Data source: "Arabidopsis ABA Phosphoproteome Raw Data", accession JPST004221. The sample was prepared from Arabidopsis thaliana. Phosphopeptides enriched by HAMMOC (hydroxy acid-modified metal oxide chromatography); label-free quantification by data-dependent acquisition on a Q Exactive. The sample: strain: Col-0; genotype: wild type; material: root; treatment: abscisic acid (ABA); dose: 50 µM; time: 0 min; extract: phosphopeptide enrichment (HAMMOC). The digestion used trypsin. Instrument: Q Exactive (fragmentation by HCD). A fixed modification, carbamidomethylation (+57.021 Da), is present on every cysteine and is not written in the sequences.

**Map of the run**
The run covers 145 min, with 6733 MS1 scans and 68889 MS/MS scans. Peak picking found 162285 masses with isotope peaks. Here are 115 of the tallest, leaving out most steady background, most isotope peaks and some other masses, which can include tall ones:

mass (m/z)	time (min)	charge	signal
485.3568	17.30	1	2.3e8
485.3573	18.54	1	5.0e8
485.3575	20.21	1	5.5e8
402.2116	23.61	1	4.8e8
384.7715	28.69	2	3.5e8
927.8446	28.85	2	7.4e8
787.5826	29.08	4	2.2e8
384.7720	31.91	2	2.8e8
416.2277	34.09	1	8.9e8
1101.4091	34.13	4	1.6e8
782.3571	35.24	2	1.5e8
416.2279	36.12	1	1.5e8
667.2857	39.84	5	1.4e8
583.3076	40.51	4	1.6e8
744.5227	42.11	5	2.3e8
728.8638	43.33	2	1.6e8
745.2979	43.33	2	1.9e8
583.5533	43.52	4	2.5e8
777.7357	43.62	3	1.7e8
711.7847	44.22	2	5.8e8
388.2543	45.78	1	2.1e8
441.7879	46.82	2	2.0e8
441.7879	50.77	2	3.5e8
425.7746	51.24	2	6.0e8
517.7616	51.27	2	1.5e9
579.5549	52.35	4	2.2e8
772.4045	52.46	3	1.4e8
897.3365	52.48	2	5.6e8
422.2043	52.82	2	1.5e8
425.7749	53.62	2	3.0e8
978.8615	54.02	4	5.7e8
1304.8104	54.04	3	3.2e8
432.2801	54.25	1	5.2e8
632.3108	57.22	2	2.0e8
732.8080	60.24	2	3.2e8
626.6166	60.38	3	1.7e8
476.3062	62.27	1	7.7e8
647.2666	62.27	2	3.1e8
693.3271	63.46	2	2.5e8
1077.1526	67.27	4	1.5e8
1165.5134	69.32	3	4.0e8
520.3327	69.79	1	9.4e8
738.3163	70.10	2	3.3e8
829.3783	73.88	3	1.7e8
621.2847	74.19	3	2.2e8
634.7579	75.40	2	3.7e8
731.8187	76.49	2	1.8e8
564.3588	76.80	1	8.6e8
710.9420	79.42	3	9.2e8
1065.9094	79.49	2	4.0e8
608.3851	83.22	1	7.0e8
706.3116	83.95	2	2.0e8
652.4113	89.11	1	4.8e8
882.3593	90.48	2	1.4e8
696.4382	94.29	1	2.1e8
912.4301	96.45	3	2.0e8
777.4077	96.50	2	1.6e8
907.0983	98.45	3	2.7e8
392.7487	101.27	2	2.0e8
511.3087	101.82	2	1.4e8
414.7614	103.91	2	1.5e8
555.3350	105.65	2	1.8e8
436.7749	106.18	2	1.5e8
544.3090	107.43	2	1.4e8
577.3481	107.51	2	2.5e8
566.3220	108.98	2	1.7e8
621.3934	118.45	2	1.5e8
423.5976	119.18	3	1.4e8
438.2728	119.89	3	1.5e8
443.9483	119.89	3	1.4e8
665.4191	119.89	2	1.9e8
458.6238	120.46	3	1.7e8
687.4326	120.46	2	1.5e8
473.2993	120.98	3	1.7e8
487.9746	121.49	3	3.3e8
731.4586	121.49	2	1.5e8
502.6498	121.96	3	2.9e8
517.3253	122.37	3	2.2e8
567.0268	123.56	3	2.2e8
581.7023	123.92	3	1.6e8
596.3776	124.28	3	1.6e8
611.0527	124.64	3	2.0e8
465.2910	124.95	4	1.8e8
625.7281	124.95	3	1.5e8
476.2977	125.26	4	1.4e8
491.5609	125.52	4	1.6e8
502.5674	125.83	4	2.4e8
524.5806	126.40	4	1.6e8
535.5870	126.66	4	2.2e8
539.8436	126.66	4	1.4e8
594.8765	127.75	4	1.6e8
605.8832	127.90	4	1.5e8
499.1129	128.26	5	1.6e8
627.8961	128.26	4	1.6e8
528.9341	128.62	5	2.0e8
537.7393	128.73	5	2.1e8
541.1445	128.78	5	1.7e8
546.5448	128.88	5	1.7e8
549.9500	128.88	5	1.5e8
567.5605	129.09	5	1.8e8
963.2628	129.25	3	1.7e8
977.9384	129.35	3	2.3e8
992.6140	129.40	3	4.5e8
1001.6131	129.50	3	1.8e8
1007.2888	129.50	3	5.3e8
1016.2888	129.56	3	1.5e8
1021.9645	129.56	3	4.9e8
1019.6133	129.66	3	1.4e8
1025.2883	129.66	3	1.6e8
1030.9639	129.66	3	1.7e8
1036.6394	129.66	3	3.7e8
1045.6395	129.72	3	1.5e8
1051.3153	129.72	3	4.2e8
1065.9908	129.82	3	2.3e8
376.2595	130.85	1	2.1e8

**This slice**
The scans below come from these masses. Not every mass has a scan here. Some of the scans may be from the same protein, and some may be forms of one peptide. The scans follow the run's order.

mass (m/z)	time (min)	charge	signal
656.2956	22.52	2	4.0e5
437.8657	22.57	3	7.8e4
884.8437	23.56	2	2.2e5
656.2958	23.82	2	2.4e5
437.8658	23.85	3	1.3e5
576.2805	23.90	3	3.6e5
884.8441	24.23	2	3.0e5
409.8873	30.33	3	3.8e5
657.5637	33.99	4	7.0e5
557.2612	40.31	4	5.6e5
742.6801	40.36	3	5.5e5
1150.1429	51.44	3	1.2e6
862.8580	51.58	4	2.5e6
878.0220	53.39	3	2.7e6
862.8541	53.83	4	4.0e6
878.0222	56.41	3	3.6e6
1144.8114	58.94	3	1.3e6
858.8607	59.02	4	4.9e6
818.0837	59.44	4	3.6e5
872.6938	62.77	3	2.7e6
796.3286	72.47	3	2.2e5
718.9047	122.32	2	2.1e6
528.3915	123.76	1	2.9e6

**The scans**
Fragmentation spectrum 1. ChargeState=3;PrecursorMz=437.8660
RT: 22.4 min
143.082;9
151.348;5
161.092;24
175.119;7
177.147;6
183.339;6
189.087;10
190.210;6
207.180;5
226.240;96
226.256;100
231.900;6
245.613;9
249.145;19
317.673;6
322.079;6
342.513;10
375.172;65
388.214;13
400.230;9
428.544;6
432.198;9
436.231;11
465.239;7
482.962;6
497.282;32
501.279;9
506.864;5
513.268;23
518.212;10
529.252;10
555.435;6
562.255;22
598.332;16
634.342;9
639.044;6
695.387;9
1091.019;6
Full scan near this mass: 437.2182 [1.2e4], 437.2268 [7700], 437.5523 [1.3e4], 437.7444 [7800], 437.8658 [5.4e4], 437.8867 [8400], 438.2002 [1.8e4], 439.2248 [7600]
Marked peaks: 175.119 is y1 +R | 400.230 is y4 +PGA | 497.282 is y5 +P | 249.145 is y5++ | 634.342 is y6 +H | 317.673 is y6++ | 562.255 is y11++ | 375.172 is y11+++ | 189.087 is b2 +ST | 436.231 is y9-H3PO4++ | 513.268 is y11-H3PO4++ | 161.092 is a2 | 322.079 is internal PGS[Phospho]
Sequences that fit: {"STPGS[Phospho]PAHPPGAR": "confident"}
Source protein: Phospholipase-like protein (PEARLI 4) family protein (At4g38550, A0A1P8B5D8)

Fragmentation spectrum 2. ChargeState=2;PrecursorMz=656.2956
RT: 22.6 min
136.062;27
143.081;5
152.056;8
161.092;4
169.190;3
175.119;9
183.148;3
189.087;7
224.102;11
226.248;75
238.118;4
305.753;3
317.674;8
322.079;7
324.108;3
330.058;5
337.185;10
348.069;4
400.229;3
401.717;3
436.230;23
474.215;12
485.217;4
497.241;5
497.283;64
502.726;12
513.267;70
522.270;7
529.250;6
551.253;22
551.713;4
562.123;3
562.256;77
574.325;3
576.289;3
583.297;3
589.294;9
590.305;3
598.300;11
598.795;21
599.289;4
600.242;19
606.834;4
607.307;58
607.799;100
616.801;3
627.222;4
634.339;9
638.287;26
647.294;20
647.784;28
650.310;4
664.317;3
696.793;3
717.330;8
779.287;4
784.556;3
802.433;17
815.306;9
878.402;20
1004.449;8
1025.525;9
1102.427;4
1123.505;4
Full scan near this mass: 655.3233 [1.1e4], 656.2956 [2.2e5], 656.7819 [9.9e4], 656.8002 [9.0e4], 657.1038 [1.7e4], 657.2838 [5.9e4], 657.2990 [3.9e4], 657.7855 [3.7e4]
Same neutral mass as scan 1, in a different charge state and at about the same time. Recurring here: scan 1's b2, y1, y4, y5, y6, y6++ and y11++.
Marked peaks: 175.119 is y1 +R | 400.229 is y4 +PGA | 497.283 is y5 +P | 634.339 is y6 +H | 317.674 is y6++ | 802.433 is y8 +PA | 401.717 is y8++ | 485.217 is y9++ +S[Phospho] | 1123.505 is y11 +PG | 562.256 is y11++ | 189.087 is b2 +ST | 815.306 is b8 | 436.230 is y9-H3PO4++ | 1025.525 is y11-H3PO4 | 513.267 is y11-H3PO4++ | 717.330 is b8-H3PO4 | 161.092 is a2 | 607.307 is p-H3PO4++ | 647.294 is p-H2O++ | 647.784 is p-NH3++ | 322.079 is internal PGS[Phospho]
Sequences that fit: {"STPGS[Phospho]PAHPPGAR": "confident"}
Source protein: Phospholipase-like protein (PEARLI 4) family protein (At4g38550, A0A1P8B5D8)

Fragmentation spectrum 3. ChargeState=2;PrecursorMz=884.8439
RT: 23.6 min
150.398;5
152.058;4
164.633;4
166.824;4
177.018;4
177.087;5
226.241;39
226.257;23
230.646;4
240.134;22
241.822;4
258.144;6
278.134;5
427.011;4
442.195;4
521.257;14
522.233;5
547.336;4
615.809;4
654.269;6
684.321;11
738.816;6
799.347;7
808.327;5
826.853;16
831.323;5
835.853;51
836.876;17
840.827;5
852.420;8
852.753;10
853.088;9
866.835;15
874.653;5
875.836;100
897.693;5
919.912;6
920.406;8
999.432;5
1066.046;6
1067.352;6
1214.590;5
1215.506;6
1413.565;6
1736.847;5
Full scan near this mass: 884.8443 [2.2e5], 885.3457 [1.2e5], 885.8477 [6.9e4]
Marked peaks: 177.087 is y2 +SA | 278.134 is y3 +T | 521.257 is y5 +KD | 684.321 is y6 +Y | 799.347 is y7 +D | 999.432 is y9 +AE | 1215.506 is y11 +SE | 258.144 is b2 +EK | 1413.565 is y13-H3PO4 | 240.134 is b2-H2O | 1067.352 is b9-H2O | 831.323 is b14-H2O++ | 835.853 is p-H3PO4++ | 875.836 is p-H2O++
Sequences that fit: {"EKS[Phospho]ESEAEDYKDTSA": "probable", "EKSES[Phospho]EAEDYKDTSA": "unlikely"}
Source protein: BTB/POZ domain-containing protein At2g04740 (At2g04740, Q9SJ85)

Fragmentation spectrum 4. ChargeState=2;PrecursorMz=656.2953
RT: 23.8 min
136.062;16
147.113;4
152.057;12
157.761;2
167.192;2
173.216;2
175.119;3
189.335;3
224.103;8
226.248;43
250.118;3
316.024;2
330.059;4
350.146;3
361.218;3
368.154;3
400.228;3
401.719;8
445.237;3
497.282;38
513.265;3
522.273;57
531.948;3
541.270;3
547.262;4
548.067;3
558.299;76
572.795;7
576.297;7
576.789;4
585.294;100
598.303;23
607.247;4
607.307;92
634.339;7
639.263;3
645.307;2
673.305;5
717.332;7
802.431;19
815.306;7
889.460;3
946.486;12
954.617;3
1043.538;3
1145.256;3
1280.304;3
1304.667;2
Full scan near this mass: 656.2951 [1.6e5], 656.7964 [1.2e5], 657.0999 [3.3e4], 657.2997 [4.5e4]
Same neutral mass as scan 1, in a different charge state. A modification may sit on another residue here, which would move the fragments between the two sites. The peaks in common include that scan's y1, y4, y5 and y6.
Marked peaks: 175.119 is y1 +R | 400.228 is y4 +PGA | 497.282 is y5 +P | 634.339 is y6 +H | 802.431 is y8 +PA | 401.719 is y8++ | 889.460 is y9 +S | 445.237 is y9++ | 946.486 is y10 +G | 1043.538 is y11 +P | 522.273 is y11++ | 572.795 is y12++ +T | 815.306 is b8 | 513.265 is y11-H2O++ | 717.332 is b8-H3PO4 | 607.307 is p-H3PO4++ | 547.262 is internal PGSPAH
Sequences that fit: {"S[Phospho]TPGSPAHPPGAR": "confident"}
Source protein: Phospholipase-like protein (PEARLI 4) family protein (At4g38550, A0A1P8B5D8)

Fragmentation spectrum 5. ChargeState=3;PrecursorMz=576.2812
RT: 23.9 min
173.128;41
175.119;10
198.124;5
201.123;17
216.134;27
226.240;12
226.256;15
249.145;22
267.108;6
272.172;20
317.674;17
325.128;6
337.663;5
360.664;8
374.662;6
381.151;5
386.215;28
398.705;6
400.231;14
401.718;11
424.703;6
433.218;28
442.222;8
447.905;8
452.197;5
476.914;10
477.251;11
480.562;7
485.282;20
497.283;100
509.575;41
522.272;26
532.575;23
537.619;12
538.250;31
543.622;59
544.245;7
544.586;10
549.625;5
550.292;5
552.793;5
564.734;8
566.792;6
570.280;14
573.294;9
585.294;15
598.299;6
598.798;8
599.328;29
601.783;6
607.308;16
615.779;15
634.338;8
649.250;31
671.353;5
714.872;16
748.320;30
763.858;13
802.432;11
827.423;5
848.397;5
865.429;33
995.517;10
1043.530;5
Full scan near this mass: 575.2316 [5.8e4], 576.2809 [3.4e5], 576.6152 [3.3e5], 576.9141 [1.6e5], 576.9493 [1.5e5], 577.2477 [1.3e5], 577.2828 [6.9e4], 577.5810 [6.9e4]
Compared with scan 2, the neutral mass is about 415.25 Da heavier. Shared peaks include that scan's y1, y4, y5, y6, y6++, y8 and y8++.
Marked peaks: 175.119 is y1 +R | 400.231 is y4 +PGA | 497.283 is y5 +P | 249.145 is y5++ | 634.338 is y6 +H | 317.674 is y6++ | 802.432 is y8 +PA | 401.718 is y8++ | 1043.530 is y11 +PGS | 522.272 is y11++ | 480.562 is y14+++ +KST[Phospho] | 763.858 is y15++ +S | 509.575 is y15+++ | 201.123 is b2 +TV | 615.779 is b12++ | 607.308 is y13-H3PO4++ | 671.353 is y14-H3PO4++ | 714.872 is y15-H3PO4++ | 827.423 is b9-H3PO4 | 995.517 is b11-H3PO4 | 538.250 is b11-H2O++ | 566.792 is b12-H3PO4++ | 173.128 is a2 | 543.622 is p-H3PO4+++ | 570.280 is p-H2O+++ | 198.124 is internal SK-H2O | 216.134 is internal SK
Sequences that fit: {"TVSKST[Phospho]PGSPAHPPGAR": "possible", "TVSKS[Phospho]TPGSPAHPPGAR": "unlikely"}
Source protein: Phospholipase-like protein (PEARLI 4) family protein (At4g38550, A0A1P8B5D8)

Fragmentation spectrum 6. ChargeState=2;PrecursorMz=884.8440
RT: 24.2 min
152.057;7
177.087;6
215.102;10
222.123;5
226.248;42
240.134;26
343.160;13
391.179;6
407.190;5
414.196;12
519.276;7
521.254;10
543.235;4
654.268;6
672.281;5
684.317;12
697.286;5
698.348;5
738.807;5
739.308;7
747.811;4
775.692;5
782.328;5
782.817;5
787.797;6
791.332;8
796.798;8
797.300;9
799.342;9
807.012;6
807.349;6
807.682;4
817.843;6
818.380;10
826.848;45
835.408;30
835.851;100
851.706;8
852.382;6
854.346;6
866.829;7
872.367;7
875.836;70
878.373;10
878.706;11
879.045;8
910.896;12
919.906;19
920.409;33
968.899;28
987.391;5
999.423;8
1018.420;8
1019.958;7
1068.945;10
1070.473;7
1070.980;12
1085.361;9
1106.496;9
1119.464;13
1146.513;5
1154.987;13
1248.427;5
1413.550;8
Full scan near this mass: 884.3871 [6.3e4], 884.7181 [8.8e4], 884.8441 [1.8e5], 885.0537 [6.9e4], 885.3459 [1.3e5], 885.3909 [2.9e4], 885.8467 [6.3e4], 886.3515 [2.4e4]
Same precursor as scan 3. A modification may sit on another residue here, which would move the fragments between the two sites. The peaks in common include scan 3's y2, y5, y6, y7 and y9.
Marked peaks: 177.087 is y2 +SA | 521.254 is y5 +KDT | 684.317 is y6 +Y | 799.342 is y7 +D | 999.423 is y9 +AE | 1085.361 is b9 | 1248.427 is b10 +Y | 796.798 is b13++ +KDT | 1413.550 is y13-H3PO4 | 240.134 is b2-H2O | 543.235 is b5-H3PO4 | 672.281 is b6-H3PO4 | 872.367 is b8-H3PO4 | 987.391 is b9-H3PO4 | 697.286 is b12-H3PO4++ | 747.811 is b13-H3PO4++ | 787.797 is b13-H2O++ | 791.332 is b14-H3PO4++ | 835.851 is p-H3PO4++ | 875.836 is p-H2O++ | 407.190 is internal DYK | 797.300 is b13++ isotope
Sequences that fit: {"EKSES[Phospho]EAEDYKDTSA": "possible", "EKS[Phospho]ESEAEDYKDTSA": "unlikely"}
Source protein: BTB/POZ domain-containing protein At2g04740 (At2g04740, Q9SJ85)

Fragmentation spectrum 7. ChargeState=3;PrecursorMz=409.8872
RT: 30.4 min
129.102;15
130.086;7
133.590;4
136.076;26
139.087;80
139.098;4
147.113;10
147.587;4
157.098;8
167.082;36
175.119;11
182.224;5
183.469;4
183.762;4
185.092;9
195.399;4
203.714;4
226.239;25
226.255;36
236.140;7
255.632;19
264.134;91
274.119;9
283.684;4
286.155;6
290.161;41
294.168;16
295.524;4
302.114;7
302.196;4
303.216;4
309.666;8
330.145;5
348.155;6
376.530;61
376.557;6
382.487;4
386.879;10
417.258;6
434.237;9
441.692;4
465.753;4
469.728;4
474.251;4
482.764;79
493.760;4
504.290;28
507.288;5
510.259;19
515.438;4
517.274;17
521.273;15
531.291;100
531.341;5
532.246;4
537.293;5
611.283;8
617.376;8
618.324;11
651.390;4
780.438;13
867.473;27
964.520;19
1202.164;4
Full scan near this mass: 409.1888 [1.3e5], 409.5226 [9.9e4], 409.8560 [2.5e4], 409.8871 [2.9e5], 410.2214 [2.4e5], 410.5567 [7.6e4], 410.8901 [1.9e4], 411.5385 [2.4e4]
Marked peaks: 175.119 is y1 +R | 303.216 is y2 +K | 417.258 is y3 +N | 504.290 is y4 +S | 617.376 is y5 +L | 780.438 is y6 +Y | 867.473 is y7 +S | 434.237 is y7++ | 964.520 is y8 +P | 482.764 is y8++ | 531.291 is y9++ +P | 386.879 is y10+++ +P | 167.082 is b2 +S[Dehydrated]P | 264.134 is b3 +P | 611.283 is b6 +PSY | 474.251 is y8-NH3++ | 139.087 is a2 | 236.140 is a3 | 157.098 is internal PS-CO | 185.092 is internal PS | 330.145 is internal PSY-H2O | 348.155 is internal PSY | 136.076 is Imm-Y
Sequences that fit: {"S[Dehydrated]PPPSYLSNKR": "probable"}
Source protein: Phospholipase-like protein (PEARLI 4) family protein (At4g38550, A0A1P8B5D8)

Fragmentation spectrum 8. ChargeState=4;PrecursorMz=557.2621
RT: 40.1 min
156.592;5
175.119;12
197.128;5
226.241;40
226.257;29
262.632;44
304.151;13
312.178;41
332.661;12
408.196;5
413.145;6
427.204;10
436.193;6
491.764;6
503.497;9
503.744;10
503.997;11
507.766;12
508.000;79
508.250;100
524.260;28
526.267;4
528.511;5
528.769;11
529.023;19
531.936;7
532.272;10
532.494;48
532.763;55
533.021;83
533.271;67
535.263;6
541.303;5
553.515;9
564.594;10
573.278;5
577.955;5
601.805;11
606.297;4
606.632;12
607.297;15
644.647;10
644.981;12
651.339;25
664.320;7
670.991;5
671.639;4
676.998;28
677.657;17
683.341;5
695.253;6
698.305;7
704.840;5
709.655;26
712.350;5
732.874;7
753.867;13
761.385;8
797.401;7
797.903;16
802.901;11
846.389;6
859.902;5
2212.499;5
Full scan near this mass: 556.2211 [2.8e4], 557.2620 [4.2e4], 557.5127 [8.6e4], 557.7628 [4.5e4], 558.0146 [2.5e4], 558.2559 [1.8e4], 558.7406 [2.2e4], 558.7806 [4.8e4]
Marked peaks: 175.119 is y1 +R | 312.178 is y2 +H | 156.592 is y2++ | 427.204 is y3 +D | 524.260 is y4 +P | 262.632 is y4++ | 846.389 is y14++ | 564.594 is y14+++ | 709.655 is y18+++ | 532.494 is y18++++ | 197.128 is b2 +VP | 535.263 is b5 +NSH | 491.764 is b9++ | 541.303 is b10++ +V | 651.339 is b12++ +YG | 732.874 is b13++ +Y | 761.385 is b14++ +G | 607.297 is y5-H3PO4 | 304.151 is y5-H3PO4++ | 664.320 is y6-H3PO4 | 332.661 is y6-H3PO4++ | 797.401 is y14-H3PO4++ | 802.901 is b15-H3PO4++ | 532.763 is p-H3PO4++++ | 436.193 is internal PNSH
Sequences that fit: {"VPNSHPRPPVYGYGT[Phospho]PDHR": "confident"}
Source protein: Phospholipase-like protein (PEARLI 4) family protein (At4g38550, A0A1P8B5D8)

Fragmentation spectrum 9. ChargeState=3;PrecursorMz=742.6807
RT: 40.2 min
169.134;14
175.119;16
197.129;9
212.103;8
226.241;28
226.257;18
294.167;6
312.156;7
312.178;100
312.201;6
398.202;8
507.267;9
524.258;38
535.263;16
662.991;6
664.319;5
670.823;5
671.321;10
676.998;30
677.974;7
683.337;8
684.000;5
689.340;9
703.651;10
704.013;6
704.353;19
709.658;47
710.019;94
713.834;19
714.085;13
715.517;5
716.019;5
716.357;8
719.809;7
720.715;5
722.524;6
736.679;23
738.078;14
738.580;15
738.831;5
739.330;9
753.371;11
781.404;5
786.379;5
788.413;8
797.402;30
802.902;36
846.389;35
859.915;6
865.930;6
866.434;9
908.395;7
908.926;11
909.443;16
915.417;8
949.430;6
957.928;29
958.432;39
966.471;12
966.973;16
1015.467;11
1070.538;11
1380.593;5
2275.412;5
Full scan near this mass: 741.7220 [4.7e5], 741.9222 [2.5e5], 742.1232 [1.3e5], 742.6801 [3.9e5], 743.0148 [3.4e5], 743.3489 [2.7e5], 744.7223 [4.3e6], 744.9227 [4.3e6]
The same neutral mass as scan 8, in a different charge state and at about the same time. Recurring here: that scan's b2, b5, y1, y2, y4, y14++ and y18+++.
Marked peaks: 175.119 is y1 +R | 312.178 is y2 +H | 524.258 is y4 +PD | 719.809 is y12++ | 846.389 is y14++ +PR | 958.432 is y16++ +SH | 709.658 is y18+++ +PN | 197.129 is b2 +VP | 398.202 is b4 +NS | 535.263 is b5 +H | 788.413 is b7 +PR | 957.928 is b17++ | 294.167 is y2-H2O | 664.319 is y6-H3PO4 | 670.823 is y12-H3PO4++ | 797.402 is y14-H3PO4++ | 865.930 is y15-H3PO4++ | 909.443 is y16-H3PO4++ | 966.471 is y17-H3PO4++ | 802.902 is b15-H3PO4++ | 169.134 is a2 | 507.267 is a5 | 710.019 is p-H3PO4+++ | 736.679 is p-H2O+++ | 212.103 is internal PN | 866.434 is y15-H3PO4++ isotope | 966.973 is y17-H3PO4++ isotope
Sequences that fit: {"VPNSHPRPPVYGYGT[Phospho]PDHR": "confident"}
Source protein: Phospholipase-like protein (PEARLI 4) family protein (At4g38550, A0A1P8B5D8)

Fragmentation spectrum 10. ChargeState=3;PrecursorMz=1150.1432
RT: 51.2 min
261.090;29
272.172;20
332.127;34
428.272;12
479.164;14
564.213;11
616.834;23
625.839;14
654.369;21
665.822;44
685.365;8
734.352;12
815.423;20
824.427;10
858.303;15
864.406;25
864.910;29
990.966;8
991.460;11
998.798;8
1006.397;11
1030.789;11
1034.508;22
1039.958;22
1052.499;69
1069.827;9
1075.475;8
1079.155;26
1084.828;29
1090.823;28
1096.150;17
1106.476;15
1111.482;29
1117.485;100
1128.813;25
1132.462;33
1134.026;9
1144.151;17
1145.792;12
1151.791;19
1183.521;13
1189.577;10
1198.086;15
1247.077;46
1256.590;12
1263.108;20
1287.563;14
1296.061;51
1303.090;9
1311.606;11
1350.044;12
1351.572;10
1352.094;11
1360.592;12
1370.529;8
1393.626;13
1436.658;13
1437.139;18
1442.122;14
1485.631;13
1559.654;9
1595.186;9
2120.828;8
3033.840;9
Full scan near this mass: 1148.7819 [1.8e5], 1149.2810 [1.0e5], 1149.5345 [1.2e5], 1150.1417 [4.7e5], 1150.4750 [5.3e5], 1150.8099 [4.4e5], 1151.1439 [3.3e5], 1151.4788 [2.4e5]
Marked peaks: 272.172 is y2 +PR | 428.272 is y3 +R | 654.369 is y5 +PE | 665.822 is y11++ | 734.352 is y12++ +H | 864.406 is y14++ +PY | 1039.958 is y17++ +PSS[Phospho] | 1075.475 is y18++ +A | 1296.061 is y22++ | 1360.592 is y23++ +E | 1442.122 is y24++ +Y | 1485.631 is y25++ +S | 261.090 is b2 +ME | 332.127 is b3 +A | 479.164 is b4 +M[Oxidation] | 858.303 is b7 +SYE | 1370.529 is b12 | 616.834 is y11-H3PO4++ | 685.365 is y12-H3PO4++ | 815.423 is y14-H3PO4++ | 990.966 is y17-H3PO4++ | 1134.026 is y20-H3PO4++ | 1247.077 is y22-H3PO4++ | 1287.563 is y22-NH3++ | 1311.606 is y23-H3PO4++ | 1351.572 is y23-H2O++ | 1436.658 is y25-H3PO4++ | 1117.485 is p-H3PO4+++ | 1128.813 is p-CH4SO+++ | 1144.151 is p-H2O+++ | 864.910 is y14++ isotope | 991.460 is y17-H3PO4++ isotope
Sequences that fit: {"MEAM[Oxidation]SYEPETNAPSS[Phospho]PYHPAGNRT[Phospho]PERPR": "probable", "MEAM[Oxidation]SYEPETNAPS[Phospho]SPYHPAGNRT[Phospho]PERPR": "unlikely"}
Source protein: Phospholipase-like protein (PEARLI 4) family protein (At4g38550, A0A1P8B5D8)

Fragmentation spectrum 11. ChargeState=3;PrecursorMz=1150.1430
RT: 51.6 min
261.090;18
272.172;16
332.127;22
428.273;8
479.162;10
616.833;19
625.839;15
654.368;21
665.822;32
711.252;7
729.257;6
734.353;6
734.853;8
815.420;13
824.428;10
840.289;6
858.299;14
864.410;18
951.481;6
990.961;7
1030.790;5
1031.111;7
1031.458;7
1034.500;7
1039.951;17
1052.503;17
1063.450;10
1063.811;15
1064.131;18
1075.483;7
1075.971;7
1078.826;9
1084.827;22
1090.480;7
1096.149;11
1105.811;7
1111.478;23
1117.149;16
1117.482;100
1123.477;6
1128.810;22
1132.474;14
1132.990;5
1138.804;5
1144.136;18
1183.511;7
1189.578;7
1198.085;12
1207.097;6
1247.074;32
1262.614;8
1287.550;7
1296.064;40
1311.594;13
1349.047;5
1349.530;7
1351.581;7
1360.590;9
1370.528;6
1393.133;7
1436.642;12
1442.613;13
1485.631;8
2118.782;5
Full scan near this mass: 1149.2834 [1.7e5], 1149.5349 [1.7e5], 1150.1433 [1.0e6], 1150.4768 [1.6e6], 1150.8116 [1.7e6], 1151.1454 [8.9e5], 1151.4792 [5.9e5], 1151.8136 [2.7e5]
Same precursor as scan 10 and at about the same time. Shared peaks include scan 10's y5, y11++, y12++, y14++, y17++, y22++, y23++ and y25++.
Marked peaks: 272.172 is y2 +PR | 428.273 is y3 +R | 654.368 is y5 +PE | 665.822 is y11++ | 734.353 is y12++ +H | 864.410 is y14++ +PY | 1039.951 is y17++ +PSS[Phospho] | 1296.064 is y22++ | 1360.590 is y23++ +E | 1485.631 is y25++ +SY | 1063.450 is y27+++ +AM[Oxidation] | 261.090 is b2 +ME | 332.127 is b3 +A | 479.162 is b4 +M[Oxidation] | 729.257 is b6 +SY | 858.299 is b7 +E | 1370.528 is b12 | 2118.782 is b18 | 616.833 is y11-H3PO4++ | 815.420 is y14-H3PO4++ | 990.961 is y17-H3PO4++ | 1247.074 is y22-H3PO4++ | 1287.550 is y22-NH3++ | 1311.594 is y23-H3PO4++ | 1351.581 is y23-H2O++ | 1393.133 is y24-H3PO4++ | 1436.642 is y25-H3PO4++ | 711.252 is b6-H2O | 840.289 is b7-H2O | 1349.047 is b24-H3PO4++ | 1117.482 is p-H3PO4+++ | 1128.810 is p-CH4SO+++ | 1144.136 is p-H2O+++ | 734.853 is y12++ isotope
Sequences that fit: {"MEAM[Oxidation]SYEPETNAPSS[Phospho]PYHPAGNRT[Phospho]PERPR": "probable", "MEAM[Oxidation]SYEPETNAPS[Phospho]SPYHPAGNRT[Phospho]PERPR": "unlikely"}
Source protein: Phospholipase-like protein (PEARLI 4) family protein (At4g38550, A0A1P8B5D8)

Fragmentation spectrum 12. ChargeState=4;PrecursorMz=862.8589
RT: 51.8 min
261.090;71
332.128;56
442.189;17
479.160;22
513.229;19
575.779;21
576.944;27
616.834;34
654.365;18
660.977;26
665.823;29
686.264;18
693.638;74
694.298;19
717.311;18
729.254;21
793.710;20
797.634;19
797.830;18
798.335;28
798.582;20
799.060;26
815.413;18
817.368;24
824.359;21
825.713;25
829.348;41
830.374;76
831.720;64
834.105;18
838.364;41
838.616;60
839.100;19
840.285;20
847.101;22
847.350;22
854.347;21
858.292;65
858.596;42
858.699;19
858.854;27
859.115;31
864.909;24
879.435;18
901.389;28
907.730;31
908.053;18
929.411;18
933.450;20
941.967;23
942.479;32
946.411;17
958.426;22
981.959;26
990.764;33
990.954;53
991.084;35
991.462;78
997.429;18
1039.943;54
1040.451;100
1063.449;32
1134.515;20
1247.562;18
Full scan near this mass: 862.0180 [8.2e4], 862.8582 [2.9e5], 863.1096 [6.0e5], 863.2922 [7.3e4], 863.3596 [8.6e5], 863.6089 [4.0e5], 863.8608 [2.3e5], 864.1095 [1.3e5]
The same neutral mass as scan 11, in a different charge state and at about the same time. Shared peaks include scan 11's b3, b4, b6, b7, y5, y11++, y17++ and y27+++.
Marked peaks: 654.365 is y5 | 665.823 is y11++ | 1039.943 is y17++ | 693.638 is y17+++ | 717.311 is y18+++ +A | 990.764 is y25+++ | 1063.449 is y27+++ +AM[Oxidation] | 797.830 is y27++++ | 261.090 is b2 +ME | 332.128 is b3 +A | 479.160 is b4 +M[Oxidation] | 729.254 is b6 +SY | 858.292 is b7 +E | 817.368 is y6-H2O | 616.834 is y11-H3PO4++ | 815.413 is y14-H3PO4++ | 990.954 is y17-H3PO4++ | 840.285 is b7-H2O | 838.364 is p-H3PO4++++ | 858.596 is p-NH3++++ | 442.189 is internal PETN | 513.229 is internal PETNA | 838.616 is p-H3PO4++++ isotope | 858.854 is p-NH3++++ isotope | 991.462 is y17-H3PO4++ isotope | 1040.451 is y17++ isotope
Sequences that fit: {"MEAM[Oxidation]SYEPETNAPSS[Phospho]PYHPAGNRT[Phospho]PERPR": "likely", "MEAM[Oxidation]SYEPETNAPS[Phospho]SPYHPAGNRT[Phospho]PERPR": "unlikely"}
Source protein: Phospholipase-like protein (PEARLI 4) family protein (At4g38550, A0A1P8B5D8)

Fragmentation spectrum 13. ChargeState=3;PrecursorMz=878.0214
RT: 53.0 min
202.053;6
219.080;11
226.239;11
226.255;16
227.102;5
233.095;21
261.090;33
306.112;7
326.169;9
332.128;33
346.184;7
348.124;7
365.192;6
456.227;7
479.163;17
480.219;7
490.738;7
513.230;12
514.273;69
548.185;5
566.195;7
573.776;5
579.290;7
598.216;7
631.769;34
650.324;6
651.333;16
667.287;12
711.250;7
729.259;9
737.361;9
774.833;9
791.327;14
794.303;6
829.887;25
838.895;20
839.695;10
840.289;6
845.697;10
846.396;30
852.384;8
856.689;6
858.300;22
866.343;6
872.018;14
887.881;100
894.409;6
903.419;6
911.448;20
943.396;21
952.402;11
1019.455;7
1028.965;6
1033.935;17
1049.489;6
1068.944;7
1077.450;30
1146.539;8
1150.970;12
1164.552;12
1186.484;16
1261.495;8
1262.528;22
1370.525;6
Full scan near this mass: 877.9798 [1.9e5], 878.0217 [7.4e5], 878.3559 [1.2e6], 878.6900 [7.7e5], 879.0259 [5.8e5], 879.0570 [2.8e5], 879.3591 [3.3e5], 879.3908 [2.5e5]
Relative to scan 11, this peptide measures about 816.36 Da lighter. The peaks in common include scan 11's b2, b3, b4, b6, b7 and b12. Moved by the same mass, divided by the ion's charge: that scan's y12++ to 326.169 (y6++ here), y14++ to 456.227 (y8++ here), y17++ to 631.769 (y11++ here), y22++ to 887.881 (y16++ here), y23++ to 952.402 (y17++ here).
Marked peaks: 346.184 is y3 +GNR | 514.273 is y5 +PA | 651.333 is y6 +H | 326.169 is y6++ | 911.448 is y8 +PY | 456.227 is y8++ | 1262.528 is y11 +PSS[Phospho] | 631.769 is y11++ | 667.287 is y12++ +A | 774.833 is y14++ +TN | 887.881 is y16++ +PE | 952.402 is y17++ +E | 1033.935 is y18++ +Y | 1077.450 is y19++ +S | 1150.970 is y20++ +M[Oxidation] | 1186.484 is y21++ +A | 791.327 is y21+++ | 261.090 is b2 +ME | 332.128 is b3 +A | 479.163 is b4 +M[Oxidation] | 566.195 is b5 +S | 729.259 is b6 +Y | 858.300 is b7 +E | 1370.525 is b12 | 490.738 is y9-H3PO4++ | 1164.552 is y11-H3PO4 | 838.895 is y16-H3PO4++ | 903.419 is y17-H3PO4++ | 943.396 is y17-H2O++ | 1068.944 is y19-NH3++ | 548.185 is b5-H2O | 711.250 is b6-H2O | 794.303 is b7-CH4SO | 840.289 is b7-H2O | 233.095 is a2 | 856.689 is p-CH4SO+++ | 872.018 is p-H2O+++ | 219.080 is internal AM[Oxidation] | 227.102 is internal EP | 306.112 is internal AM[Oxidation]S | 348.124 is internal EAM[Oxidation] | 513.230 is internal PETNA
Sequences that fit: {"MEAM[Oxidation]SYEPETNAPSS[Phospho]PYHPAGNR": "confident"}
Source protein: Phospholipase-like protein (PEARLI 4) family protein (At4g38550, A0A1P8B5D8)

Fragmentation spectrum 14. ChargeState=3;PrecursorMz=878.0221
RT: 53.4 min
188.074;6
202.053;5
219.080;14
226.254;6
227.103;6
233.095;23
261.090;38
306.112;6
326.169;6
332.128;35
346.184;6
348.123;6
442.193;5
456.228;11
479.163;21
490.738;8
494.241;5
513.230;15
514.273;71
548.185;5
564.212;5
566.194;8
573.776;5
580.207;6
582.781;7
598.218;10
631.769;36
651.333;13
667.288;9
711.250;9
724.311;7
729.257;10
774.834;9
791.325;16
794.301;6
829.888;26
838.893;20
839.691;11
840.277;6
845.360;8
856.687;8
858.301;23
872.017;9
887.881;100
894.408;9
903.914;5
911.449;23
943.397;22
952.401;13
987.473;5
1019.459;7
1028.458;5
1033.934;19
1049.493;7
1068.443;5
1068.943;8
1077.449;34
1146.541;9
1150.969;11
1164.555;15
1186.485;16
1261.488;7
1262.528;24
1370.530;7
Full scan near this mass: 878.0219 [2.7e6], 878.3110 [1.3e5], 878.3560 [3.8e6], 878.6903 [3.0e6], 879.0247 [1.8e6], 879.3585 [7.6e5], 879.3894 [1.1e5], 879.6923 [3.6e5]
The same precursor as scan 13 and at about the same time. Recurring here: that scan's y14++, y16++, y17++, y18++, y19++, y20++, y21++ and y21+++.
Marked peaks: 346.184 is y3 +GNR | 514.273 is y5 +PA | 651.333 is y6 +H | 326.169 is y6++ | 911.449 is y8 +PY | 456.228 is y8++ | 1262.528 is y11 +PSS[Phospho] | 631.769 is y11++ | 667.288 is y12++ +A | 724.311 is y13++ +N | 774.834 is y14++ +T | 887.881 is y16++ +PE | 952.401 is y17++ +E | 1033.934 is y18++ +Y | 1077.449 is y19++ +S | 1150.969 is y20++ +M[Oxidation] | 1186.485 is y21++ +A | 791.325 is y21+++ | 261.090 is b2 +ME | 332.128 is b3 +A | 479.163 is b4 +M[Oxidation] | 566.194 is b5 +S | 729.257 is b6 +Y | 858.301 is b7 +E | 1370.530 is b12 | 490.738 is y9-H3PO4++ | 1164.555 is y11-H3PO4 | 582.781 is y11-H3PO4++ | 838.893 is y16-H3PO4++ | 943.397 is y17-H2O++ | 1028.458 is y19-H3PO4++ | 1068.443 is y19-H2O++ | 1068.943 is y19-NH3++ | 548.185 is b5-H2O | 711.250 is b6-H2O | 794.301 is b7-CH4SO | 233.095 is a2 | 845.360 is p-H3PO4+++ | 856.687 is p-CH4SO+++ | 872.017 is p-H2O+++ | 219.080 is internal AM[Oxidation] | 227.103 is internal EP | 306.112 is internal AM[Oxidation]S | 348.123 is internal EAM[Oxidation] | 442.193 is internal PETN | 513.230 is internal PETNA
Sequences that fit: {"MEAM[Oxidation]SYEPETNAPSS[Phospho]PYHPAGNR": "probable"}
Source protein: Phospholipase-like protein (PEARLI 4) family protein (At4g38550, A0A1P8B5D8)

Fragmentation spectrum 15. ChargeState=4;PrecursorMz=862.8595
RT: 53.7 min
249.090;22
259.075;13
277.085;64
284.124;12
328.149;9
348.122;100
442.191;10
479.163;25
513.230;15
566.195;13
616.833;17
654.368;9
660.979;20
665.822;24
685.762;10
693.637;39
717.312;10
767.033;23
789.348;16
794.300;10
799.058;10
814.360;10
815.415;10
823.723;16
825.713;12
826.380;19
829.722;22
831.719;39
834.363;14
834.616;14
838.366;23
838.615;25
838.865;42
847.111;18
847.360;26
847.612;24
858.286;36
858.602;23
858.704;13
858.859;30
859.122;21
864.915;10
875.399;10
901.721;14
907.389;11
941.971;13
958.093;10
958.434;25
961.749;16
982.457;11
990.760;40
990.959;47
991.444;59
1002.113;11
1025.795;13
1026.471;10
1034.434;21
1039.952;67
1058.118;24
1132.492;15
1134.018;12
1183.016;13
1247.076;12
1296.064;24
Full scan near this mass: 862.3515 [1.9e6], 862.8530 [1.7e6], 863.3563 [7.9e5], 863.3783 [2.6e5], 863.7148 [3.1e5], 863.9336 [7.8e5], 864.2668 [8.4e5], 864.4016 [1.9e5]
Same neutral mass as scan 10, at another charge, but 3 min later. A modification may sit on another residue here, which would move the fragments between the two sites. The peaks in common include scan 10's b4, y5, y11++, y17++ and y22++.
Marked peaks: 654.368 is y5 | 665.822 is y11++ | 1039.952 is y17++ | 693.637 is y17+++ | 717.312 is y18+++ +A | 1132.492 is y19++ +N | 1183.016 is y20++ +T | 1296.064 is y22++ +PE | 907.389 is y23+++ +E | 961.749 is y24+++ +Y | 990.760 is y25+++ +S | 1034.434 is y26+++ +M | 1058.118 is y27+++ +A | 277.085 is b2 +M[Oxidation]E | 348.122 is b3 +A | 479.163 is b4 +M | 566.195 is b5 +S | 616.833 is y11-H3PO4++ | 815.415 is y14-H3PO4++ | 990.959 is y17-H3PO4++ | 1134.018 is y20-H3PO4++ | 1247.076 is y22-H3PO4++ | 259.075 is b2-H2O | 284.124 is b3-CH4SO | 794.300 is b7-CH4SO | 249.090 is a2 | 838.366 is p-H3PO4++++ | 858.602 is p-NH3++++ | 328.149 is internal PET | 442.191 is internal PETN | 513.230 is internal PETNA | 838.615 is p-H3PO4++++ isotope | 838.865 is p-H3PO4++++ 2nd isotope | 858.859 is p-NH3++++ isotope
Sequences that fit: {"M[Oxidation]EAMSYEPETNAPSS[Phospho]PYHPAGNRT[Phospho]PERPR": "probable", "M[Oxidation]EAMSYEPETNAPS[Phospho]SPYHPAGNRT[Phospho]PERPR": "unlikely"}
Source protein: Phospholipase-like protein (PEARLI 4) family protein (At4g38550, A0A1P8B5D8)

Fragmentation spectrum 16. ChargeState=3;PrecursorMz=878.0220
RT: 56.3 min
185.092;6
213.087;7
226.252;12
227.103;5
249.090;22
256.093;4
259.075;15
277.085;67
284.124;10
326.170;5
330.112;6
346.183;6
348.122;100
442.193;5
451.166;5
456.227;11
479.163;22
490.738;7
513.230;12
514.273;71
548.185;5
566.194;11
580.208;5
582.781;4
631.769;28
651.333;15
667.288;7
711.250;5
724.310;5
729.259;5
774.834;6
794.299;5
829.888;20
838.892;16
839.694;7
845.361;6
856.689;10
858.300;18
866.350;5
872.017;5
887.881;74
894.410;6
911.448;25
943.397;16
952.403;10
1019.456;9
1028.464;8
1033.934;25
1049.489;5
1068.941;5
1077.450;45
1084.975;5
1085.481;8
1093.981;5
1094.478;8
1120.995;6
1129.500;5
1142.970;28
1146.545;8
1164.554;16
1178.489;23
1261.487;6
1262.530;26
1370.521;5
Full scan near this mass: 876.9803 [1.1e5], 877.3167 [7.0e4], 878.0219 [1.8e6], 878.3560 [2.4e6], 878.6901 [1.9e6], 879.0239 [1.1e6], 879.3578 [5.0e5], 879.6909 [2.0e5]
Same precursor as scan 14, but 3 min later. A modification may sit on another residue here, which would move the fragments between the two sites. The peaks in common include that scan's y11++, y12++, y13++, y14++, y16++, y17++, y18++ and y19++.
Marked peaks: 346.183 is y3 +GNR | 514.273 is y5 +PA | 651.333 is y6 +H | 326.170 is y6++ | 911.448 is y8 +PY | 456.227 is y8++ | 1262.530 is y11 +PSS[Phospho] | 631.769 is y11++ | 667.288 is y12++ +A | 724.310 is y13++ +N | 774.834 is y14++ +T | 887.881 is y16++ +PE | 952.403 is y17++ +E | 1033.934 is y18++ +Y | 1077.450 is y19++ +S | 1142.970 is y20++ +M | 1178.489 is y21++ +A | 277.085 is b2 +M[Oxidation]E | 348.122 is b3 +A | 479.163 is b4 +M | 566.194 is b5 +S | 729.259 is b6 +Y | 858.300 is b7 +E | 1370.521 is b12 | 490.738 is y9-H3PO4++ | 1164.554 is y11-H3PO4 | 582.781 is y11-H3PO4++ | 838.892 is y16-H3PO4++ | 943.397 is y17-H2O++ | 1028.464 is y19-H3PO4++ | 1068.941 is y19-NH3++ | 1093.981 is y20-H3PO4++ | 1129.500 is y21-H3PO4++ | 213.087 is b2-CH4SO | 259.075 is b2-H2O | 284.124 is b3-CH4SO | 330.112 is b3-H2O | 548.185 is b5-H2O | 711.250 is b6-H2O | 794.299 is b7-CH4SO | 249.090 is a2 | 451.166 is a4 | 845.361 is p-H3PO4+++ | 856.689 is p-CH4SO+++ | 872.017 is p-H2O+++ | 185.092 is internal PS | 227.103 is internal EP | 442.193 is internal PETN | 513.230 is internal PETNA | 1094.478 is y20-H3PO4++ isotope
Sequences that fit: {"M[Oxidation]EAMSYEPETNAPSS[Phospho]PYHPAGNR": "probable"}
Source protein: Phospholipase-like protein (PEARLI 4) family protein (At4g38550, A0A1P8B5D8)

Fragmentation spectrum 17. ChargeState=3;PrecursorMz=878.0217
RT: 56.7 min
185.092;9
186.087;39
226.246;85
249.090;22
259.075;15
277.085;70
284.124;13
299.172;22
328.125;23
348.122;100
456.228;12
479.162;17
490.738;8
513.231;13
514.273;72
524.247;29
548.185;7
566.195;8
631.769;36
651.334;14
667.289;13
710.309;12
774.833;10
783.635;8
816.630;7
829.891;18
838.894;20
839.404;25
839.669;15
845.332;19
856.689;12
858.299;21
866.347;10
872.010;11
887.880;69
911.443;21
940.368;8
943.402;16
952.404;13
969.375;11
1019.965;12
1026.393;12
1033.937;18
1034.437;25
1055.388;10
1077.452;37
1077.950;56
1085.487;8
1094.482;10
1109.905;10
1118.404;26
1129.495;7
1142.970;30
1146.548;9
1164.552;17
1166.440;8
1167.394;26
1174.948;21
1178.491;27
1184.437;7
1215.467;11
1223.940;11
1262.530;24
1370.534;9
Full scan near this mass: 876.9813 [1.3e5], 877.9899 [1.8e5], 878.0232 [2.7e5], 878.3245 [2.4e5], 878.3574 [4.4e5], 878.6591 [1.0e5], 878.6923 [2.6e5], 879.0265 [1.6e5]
Same precursor as scan 16 and at about the same time. Shared peaks include that scan's y12++, y14++, y16++, y17++, y18++, y19++, y20++ and y21++.
Marked peaks: 514.273 is y5 | 651.334 is y6 +H | 911.443 is y8 +PY | 456.228 is y8++ | 1262.530 is y11 +PSS[Phospho] | 631.769 is y11++ | 667.289 is y12++ +A | 774.833 is y14++ +TN | 887.880 is y16++ +PE | 952.404 is y17++ +E | 1033.937 is y18++ +Y | 1077.452 is y19++ +S | 1142.970 is y20++ +M | 1178.491 is y21++ +A | 277.085 is b2 +M[Oxidation]E | 348.122 is b3 +A | 479.162 is b4 +M | 566.195 is b5 +S | 858.299 is b7 +YE | 1370.534 is b12 | 490.738 is y9-H3PO4++ | 1164.552 is y11-H3PO4 | 838.894 is y16-H3PO4++ | 943.402 is y17-H2O++ | 1129.495 is y21-H3PO4++ | 259.075 is b2-H2O | 284.124 is b3-CH4SO | 548.185 is b5-H2O | 249.090 is a2 | 856.689 is p-CH4SO+++ | 872.010 is p-H2O+++ | 185.092 is internal PS | 186.087 is internal NA | 513.231 is internal PETNA | 1034.437 is y18++ isotope | 1077.950 is y19++ isotope
Sequences that fit: {"M[Oxidation]EAMSYEPETNAPSS[Phospho]PYHPAGNR": "probable"}
Source protein: Phospholipase-like protein (PEARLI 4) family protein (At4g38550, A0A1P8B5D8)

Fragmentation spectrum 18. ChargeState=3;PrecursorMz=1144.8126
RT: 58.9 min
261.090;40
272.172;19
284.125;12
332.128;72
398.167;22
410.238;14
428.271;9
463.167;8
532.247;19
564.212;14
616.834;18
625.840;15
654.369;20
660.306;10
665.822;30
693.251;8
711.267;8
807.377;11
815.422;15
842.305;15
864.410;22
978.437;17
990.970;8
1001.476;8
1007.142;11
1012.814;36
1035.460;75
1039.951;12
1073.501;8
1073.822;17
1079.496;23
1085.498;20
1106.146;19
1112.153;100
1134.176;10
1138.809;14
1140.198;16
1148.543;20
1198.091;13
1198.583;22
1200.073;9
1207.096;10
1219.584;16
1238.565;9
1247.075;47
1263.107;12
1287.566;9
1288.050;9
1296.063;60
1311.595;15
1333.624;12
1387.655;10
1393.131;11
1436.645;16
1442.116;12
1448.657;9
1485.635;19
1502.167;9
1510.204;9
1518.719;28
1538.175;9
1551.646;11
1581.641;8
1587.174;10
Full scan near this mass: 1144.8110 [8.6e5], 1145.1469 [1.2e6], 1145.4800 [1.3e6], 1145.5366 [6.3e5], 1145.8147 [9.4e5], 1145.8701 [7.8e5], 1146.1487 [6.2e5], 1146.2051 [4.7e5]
Compared with scan 11, this peptide measures about 15.99 Da lighter. Recurring here: scan 11's y2, y3, y5, y11++, y14++, y17++, y22++ and y25++. Moved by the same mass: that scan's b4 to 463.167, b7 to 842.305.
Marked peaks: 272.172 is y2 +PR | 428.271 is y3 +R | 654.369 is y5 +PE | 665.822 is y11++ | 864.410 is y14++ +PYH | 1039.951 is y17++ +PSS[Phospho] | 1296.063 is y22++ | 1442.116 is y24++ +YE | 1485.635 is y25++ +S | 261.090 is b2 +ME | 332.128 is b3 +A | 463.167 is b4 +M | 842.305 is b7 +SYE | 616.834 is y11-H3PO4++ | 807.377 is y13-NH3++ | 815.422 is y14-H3PO4++ | 990.970 is y17-H3PO4++ | 1247.075 is y22-H3PO4++ | 1311.595 is y23-H3PO4++ | 1393.131 is y24-H3PO4++ | 1436.645 is y25-H3PO4++ | 1502.167 is y26-H3PO4++ | 1112.153 is p-H3PO4+++ | 1138.809 is p-H2O+++
Sequences that fit: {"MEAMSYEPETNAPSS[Phospho]PYHPAGNRT[Phospho]PERPR": "likely", "MEAMSYEPETNAPS[Phospho]SPYHPAGNRT[Phospho]PERPR": "unlikely"}
Source protein: Phospholipase-like protein (PEARLI 4) family protein (At4g38550, A0A1P8B5D8)

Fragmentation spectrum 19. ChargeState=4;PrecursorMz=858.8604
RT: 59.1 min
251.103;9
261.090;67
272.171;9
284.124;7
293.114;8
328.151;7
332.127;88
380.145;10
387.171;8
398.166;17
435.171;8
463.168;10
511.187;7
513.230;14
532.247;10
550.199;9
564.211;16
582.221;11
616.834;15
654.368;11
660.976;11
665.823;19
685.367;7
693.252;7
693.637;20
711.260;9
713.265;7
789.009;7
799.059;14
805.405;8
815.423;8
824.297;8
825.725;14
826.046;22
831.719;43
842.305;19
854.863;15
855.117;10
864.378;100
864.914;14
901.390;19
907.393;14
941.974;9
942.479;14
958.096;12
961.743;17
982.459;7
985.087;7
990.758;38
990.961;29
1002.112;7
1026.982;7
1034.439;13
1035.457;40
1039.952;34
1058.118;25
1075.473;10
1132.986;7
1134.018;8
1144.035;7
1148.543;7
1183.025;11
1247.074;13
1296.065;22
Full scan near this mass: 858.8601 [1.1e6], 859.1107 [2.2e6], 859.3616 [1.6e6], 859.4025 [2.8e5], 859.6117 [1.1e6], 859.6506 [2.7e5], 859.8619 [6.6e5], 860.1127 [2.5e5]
Against scan 11, this peptide measures about 15.99 Da lighter. Shared peaks include scan 11's b2, b3, y2, y5, y11++, y17++ and y22++. Shifted by that mass, divided by the ion's charge: scan 11's b4 to 463.168, b6 to 713.265, b7 to 842.305, y27+++ to 1058.118.
Marked peaks: 272.171 is y2 +PR | 654.368 is y5 +PER | 665.823 is y11++ | 1039.952 is y17++ | 693.637 is y17+++ | 1075.473 is y18++ +A | 1183.025 is y20++ +TN | 789.009 is y20+++ | 1296.065 is y22++ +PE | 864.378 is y22+++ | 907.393 is y23+++ +E | 961.743 is y24+++ +Y | 990.758 is y25+++ +S | 1034.439 is y26+++ +M | 1058.118 is y27+++ +A | 261.090 is b2 +ME | 332.127 is b3 +A | 463.168 is b4 +M | 550.199 is b5 +S | 713.265 is b6 +Y | 842.305 is b7 +E | 616.834 is y11-H3PO4++ | 685.367 is y12-H3PO4++ | 815.423 is y14-H3PO4++ | 990.961 is y17-H3PO4++ | 1134.018 is y20-H3PO4++ | 1247.074 is y22-H3PO4++ | 824.297 is b7-H2O | 435.171 is a4 | 251.103 is internal SY | 293.114 is internal YE | 328.151 is internal PET | 380.145 is internal SYE | 511.187 is internal MSYE | 513.230 is internal PETNA
Sequences that fit: {"MEAMSYEPETNAPSS[Phospho]PYHPAGNRT[Phospho]PERPR": "likely", "MEAMSYEPETNAPS[Phospho]SPYHPAGNRT[Phospho]PERPR": "unlikely"}
Source protein: Phospholipase-like protein (PEARLI 4) family protein (At4g38550, A0A1P8B5D8)

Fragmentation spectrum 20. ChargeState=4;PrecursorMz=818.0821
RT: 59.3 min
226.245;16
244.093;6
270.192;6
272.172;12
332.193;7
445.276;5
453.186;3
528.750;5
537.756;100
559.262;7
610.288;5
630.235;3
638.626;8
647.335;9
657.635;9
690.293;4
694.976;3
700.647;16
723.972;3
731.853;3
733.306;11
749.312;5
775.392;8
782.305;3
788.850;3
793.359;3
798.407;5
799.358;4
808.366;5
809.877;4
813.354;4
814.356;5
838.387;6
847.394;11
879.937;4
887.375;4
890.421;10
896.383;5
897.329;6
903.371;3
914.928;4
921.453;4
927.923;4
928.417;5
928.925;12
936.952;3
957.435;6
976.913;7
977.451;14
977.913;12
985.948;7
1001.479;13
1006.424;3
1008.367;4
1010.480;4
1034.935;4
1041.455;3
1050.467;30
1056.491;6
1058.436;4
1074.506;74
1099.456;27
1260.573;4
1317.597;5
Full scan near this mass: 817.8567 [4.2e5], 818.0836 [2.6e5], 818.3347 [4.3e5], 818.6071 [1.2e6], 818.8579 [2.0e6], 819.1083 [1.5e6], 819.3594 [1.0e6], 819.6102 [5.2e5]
Marked peaks: 272.172 is y2 +PR | 453.186 is y3 +T[Phospho] | 782.305 is y6 +DDV | 897.329 is y7 +D | 903.371 is b15++ | 976.913 is b16++ +F | 1058.436 is b17++ +Y | 799.358 is y7-H3PO4 | 1008.367 is y8-NH3 | 927.923 is b16-H3PO4++ | 928.417 is b16-H3PO4++ isotope
Sequences that fit: {"TS[Phospho]DQRSNHGKEQIEDFYEQDDDVT[Phospho]PR": "possible", "T[Phospho]SDQRSNHGKEQIEDFYEQDDDVT[Phospho]PR": "unlikely", "TSDQRS[Phospho]NHGKEQIEDFYEQDDDVT[Phospho]PR": "unlikely"}
Source protein: a variant or close relative of Phospholipase-like protein (PEARLI 4) family protein (At4g38550, A0A1P8B5D8)

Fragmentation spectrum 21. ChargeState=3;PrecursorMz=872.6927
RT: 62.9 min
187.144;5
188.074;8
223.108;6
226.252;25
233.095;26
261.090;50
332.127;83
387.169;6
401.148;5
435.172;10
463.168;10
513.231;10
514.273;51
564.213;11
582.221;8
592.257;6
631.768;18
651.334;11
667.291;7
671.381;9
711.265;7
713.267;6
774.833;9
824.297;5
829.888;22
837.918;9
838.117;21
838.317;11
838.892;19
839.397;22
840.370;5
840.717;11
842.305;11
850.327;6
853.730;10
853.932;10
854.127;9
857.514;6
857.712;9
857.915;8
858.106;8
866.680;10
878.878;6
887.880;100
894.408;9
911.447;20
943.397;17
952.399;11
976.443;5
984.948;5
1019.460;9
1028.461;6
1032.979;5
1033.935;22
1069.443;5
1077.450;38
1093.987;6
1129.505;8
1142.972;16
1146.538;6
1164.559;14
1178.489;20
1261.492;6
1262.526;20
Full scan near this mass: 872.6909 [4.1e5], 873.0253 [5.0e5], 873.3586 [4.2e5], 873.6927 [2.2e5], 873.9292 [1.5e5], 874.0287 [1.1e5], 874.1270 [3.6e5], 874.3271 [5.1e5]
Relative to scan 13, this peptide measures about 15.99 Da lighter. Recurring here: that scan's y11, y11++, y12++, y14++, y16++, y17++, y18++ and y19++. Shifted by that mass, divided by the ion's charge: that scan's b4 to 463.168, b6 to 713.267, b7 to 842.305, y20++ to 1142.972, y21++ to 1178.489.
Marked peaks: 514.273 is y5 | 651.334 is y6 +H | 911.447 is y8 +PY | 1262.526 is y11 +PSS[Phospho] | 631.768 is y11++ | 667.291 is y12++ +A | 774.833 is y14++ +TN | 887.880 is y16++ +PE | 952.399 is y17++ +E | 1033.935 is y18++ +Y | 1077.450 is y19++ +S | 1142.972 is y20++ +M | 1178.489 is y21++ +A | 261.090 is b2 +ME | 332.127 is b3 +A | 463.168 is b4 +M | 713.267 is b6 +SY | 842.305 is b7 +E | 1164.559 is y11-H3PO4 | 838.892 is y16-H3PO4++ | 878.878 is y16-H2O++ | 943.397 is y17-H2O++ | 984.948 is y18-H3PO4++ | 1028.461 is y19-H3PO4++ | 1093.987 is y20-H3PO4++ | 1129.505 is y21-H3PO4++ | 824.297 is b7-H2O | 233.095 is a2 | 435.172 is a4 | 866.680 is p-H2O+++ | 513.231 is internal PETNA | 839.397 is y16-H3PO4++ isotope
Sequences that fit: {"MEAMSYEPETNAPSS[Phospho]PYHPAGNR": "probable", "MEAMSYEPETNAPS[Phospho]SPYHPAGNR": "unlikely"}
Source protein: Phospholipase-like protein (PEARLI 4) family protein (At4g38550, A0A1P8B5D8)

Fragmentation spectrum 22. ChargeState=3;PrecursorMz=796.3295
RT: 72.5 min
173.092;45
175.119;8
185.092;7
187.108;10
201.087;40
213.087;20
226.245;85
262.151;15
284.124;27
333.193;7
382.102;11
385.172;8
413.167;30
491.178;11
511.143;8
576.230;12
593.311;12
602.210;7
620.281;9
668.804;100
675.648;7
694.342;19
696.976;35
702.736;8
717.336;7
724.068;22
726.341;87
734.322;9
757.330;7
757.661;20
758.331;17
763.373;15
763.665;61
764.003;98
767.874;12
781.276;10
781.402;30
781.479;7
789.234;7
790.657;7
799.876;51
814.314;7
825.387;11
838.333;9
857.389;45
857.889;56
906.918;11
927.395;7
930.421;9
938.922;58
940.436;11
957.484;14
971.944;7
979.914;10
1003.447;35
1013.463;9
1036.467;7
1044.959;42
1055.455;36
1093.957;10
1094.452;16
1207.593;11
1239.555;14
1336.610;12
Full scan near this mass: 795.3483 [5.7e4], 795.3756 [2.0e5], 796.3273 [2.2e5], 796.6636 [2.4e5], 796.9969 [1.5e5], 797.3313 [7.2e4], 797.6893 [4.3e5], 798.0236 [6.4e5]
Marked peaks: 333.193 is y2 +WK | 593.311 is y4 +PY | 1207.593 is y9 | 726.341 is y11++ +PM[Oxidation] | 799.876 is y12++ +F | 857.389 is y13++ +D | 938.922 is y14++ +Y | 1003.447 is y15++ +E | 1093.957 is y16++ +T[Phospho] | 201.087 is b2 +AE | 382.102 is b3 +T[Phospho] | 511.143 is b4 +E | 789.234 is b6 +YD | 1336.610 is y10-H2O | 668.804 is y10-H2O++ | 694.342 is y11-CH4SO++ | 717.336 is y11-H2O++ | 767.874 is y12-CH4SO++ | 825.387 is y13-CH4SO++ | 906.918 is y14-CH4SO++ | 1044.959 is y16-H3PO4++ | 284.124 is b3-H3PO4 | 413.167 is b4-H3PO4 | 576.230 is b5-H3PO4 | 838.333 is b7-H3PO4 | 173.092 is a2 | 763.665 is p-H3PO4+++ | 790.657 is p-NH3+++ | 764.003 is p-H3PO4+++ isotope | 857.889 is y13++ isotope | 1094.452 is y16++ isotope
Sequences that fit: {"AET[Phospho]EYDFPM[Oxidation]SNEQRPYWK": "confident"}
Source protein: Phospholipase-like protein (PEARLI 4) family protein (At4g38550, A0A1P8B5D8)

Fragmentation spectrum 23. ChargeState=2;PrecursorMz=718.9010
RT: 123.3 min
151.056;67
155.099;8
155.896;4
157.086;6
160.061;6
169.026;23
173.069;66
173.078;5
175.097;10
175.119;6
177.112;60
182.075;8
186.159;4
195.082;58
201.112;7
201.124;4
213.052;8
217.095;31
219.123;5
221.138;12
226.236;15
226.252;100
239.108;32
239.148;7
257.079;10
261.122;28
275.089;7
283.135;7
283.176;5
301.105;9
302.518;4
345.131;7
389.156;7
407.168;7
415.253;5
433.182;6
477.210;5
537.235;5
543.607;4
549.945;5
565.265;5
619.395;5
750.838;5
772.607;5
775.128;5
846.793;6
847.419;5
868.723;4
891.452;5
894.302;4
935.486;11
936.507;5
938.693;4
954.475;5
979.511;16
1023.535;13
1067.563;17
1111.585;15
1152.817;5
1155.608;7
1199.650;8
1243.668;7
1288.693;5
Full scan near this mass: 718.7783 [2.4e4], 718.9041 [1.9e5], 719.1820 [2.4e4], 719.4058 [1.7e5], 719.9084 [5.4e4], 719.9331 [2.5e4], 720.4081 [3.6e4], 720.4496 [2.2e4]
Marked peaks: none made
Sequences that fit: none found

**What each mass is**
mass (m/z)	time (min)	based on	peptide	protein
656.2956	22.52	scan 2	STPGS[Phospho]PAHPPGAR	Phospholipase-like protein (PEARLI 4) family protein (A0A1P8B5D8)
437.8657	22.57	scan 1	STPGS[Phospho]PAHPPGAR	Phospholipase-like protein (PEARLI 4) family protein (A0A1P8B5D8)
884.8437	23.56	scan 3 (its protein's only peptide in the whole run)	EKS[Phospho]ESEAEDYKDTSA (site uncertain)	At2g04740 (rests on one peptide)
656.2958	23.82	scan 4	S[Phospho]TPGSPAHPPGAR	Phospholipase-like protein (PEARLI 4) family protein (A0A1P8B5D8)
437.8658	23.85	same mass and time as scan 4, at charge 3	S[Phospho]TPGSPAHPPGAR	Phospholipase-like protein (PEARLI 4) family protein (A0A1P8B5D8)
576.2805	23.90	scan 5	TVSKST[Phospho]PGSPAHPPGAR (site uncertain)	Phospholipase-like protein (PEARLI 4) family protein (A0A1P8B5D8)
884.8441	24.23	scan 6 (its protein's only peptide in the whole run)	EKSES[Phospho]EAEDYKDTSA (site uncertain)	At2g04740 (rests on one peptide)
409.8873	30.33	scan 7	S[Dehydrated]PPPSYLSNKR	Phospholipase-like protein (PEARLI 4) family protein (A0A1P8B5D8)
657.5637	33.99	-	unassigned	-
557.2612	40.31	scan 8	VPNSHPRPPVYGYGT[Phospho]PDHR	Phospholipase-like protein (PEARLI 4) family protein (A0A1P8B5D8)
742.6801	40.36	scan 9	VPNSHPRPPVYGYGT[Phospho]PDHR	Phospholipase-like protein (PEARLI 4) family protein (A0A1P8B5D8)
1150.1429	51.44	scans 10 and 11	MEAM[Oxidation]SYEPETNAPSS[Phospho]PYHPAGNRT[Phospho]PERPR (site uncertain)	Phospholipase-like protein (PEARLI 4) family protein (A0A1P8B5D8)
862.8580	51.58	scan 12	MEAM[Oxidation]SYEPETNAPSS[Phospho]PYHPAGNRT[Phospho]PERPR (site uncertain)	Phospholipase-like protein (PEARLI 4) family protein (A0A1P8B5D8)
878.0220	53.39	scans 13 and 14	MEAM[Oxidation]SYEPETNAPSS[Phospho]PYHPAGNR	Phospholipase-like protein (PEARLI 4) family protein (A0A1P8B5D8)
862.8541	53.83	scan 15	M[Oxidation]EAMSYEPETNAPSS[Phospho]PYHPAGNRT[Phospho]PERPR (site uncertain)	Phospholipase-like protein (PEARLI 4) family protein (A0A1P8B5D8)
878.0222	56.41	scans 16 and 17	M[Oxidation]EAMSYEPETNAPSS[Phospho]PYHPAGNR	Phospholipase-like protein (PEARLI 4) family protein (A0A1P8B5D8)
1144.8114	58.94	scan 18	MEAMSYEPETNAPSS[Phospho]PYHPAGNRT[Phospho]PERPR (site uncertain)	Phospholipase-like protein (PEARLI 4) family protein (A0A1P8B5D8)
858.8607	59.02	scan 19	MEAMSYEPETNAPSS[Phospho]PYHPAGNRT[Phospho]PERPR (site uncertain)	Phospholipase-like protein (PEARLI 4) family protein (A0A1P8B5D8)
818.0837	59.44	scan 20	TS[Phospho]DQRSNHGKEQIEDFYEQDDDVT[Phospho]PR (site uncertain)	a variant or close relative of Phospholipase-like protein (PEARLI 4) family protein (A0A1P8B5D8)
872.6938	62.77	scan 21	MEAMSYEPETNAPSS[Phospho]PYHPAGNR (site uncertain)	Phospholipase-like protein (PEARLI 4) family protein (A0A1P8B5D8)
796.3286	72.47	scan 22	AET[Phospho]EYDFPM[Oxidation]SNEQRPYWK	Phospholipase-like protein (PEARLI 4) family protein (A0A1P8B5D8)
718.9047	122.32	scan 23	unassigned	-
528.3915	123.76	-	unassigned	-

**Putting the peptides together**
- Scans 1, 2, 4, 5, 7, 8, 9, 10, 11, 12, 13, 14, 15, 16, 17, 18, 19, 20, 21 and 22: 8 peptides of Phospholipase-like protein (PEARLI 4) family protein (At4g38550, A0A1P8B5D8) or of its close relatives.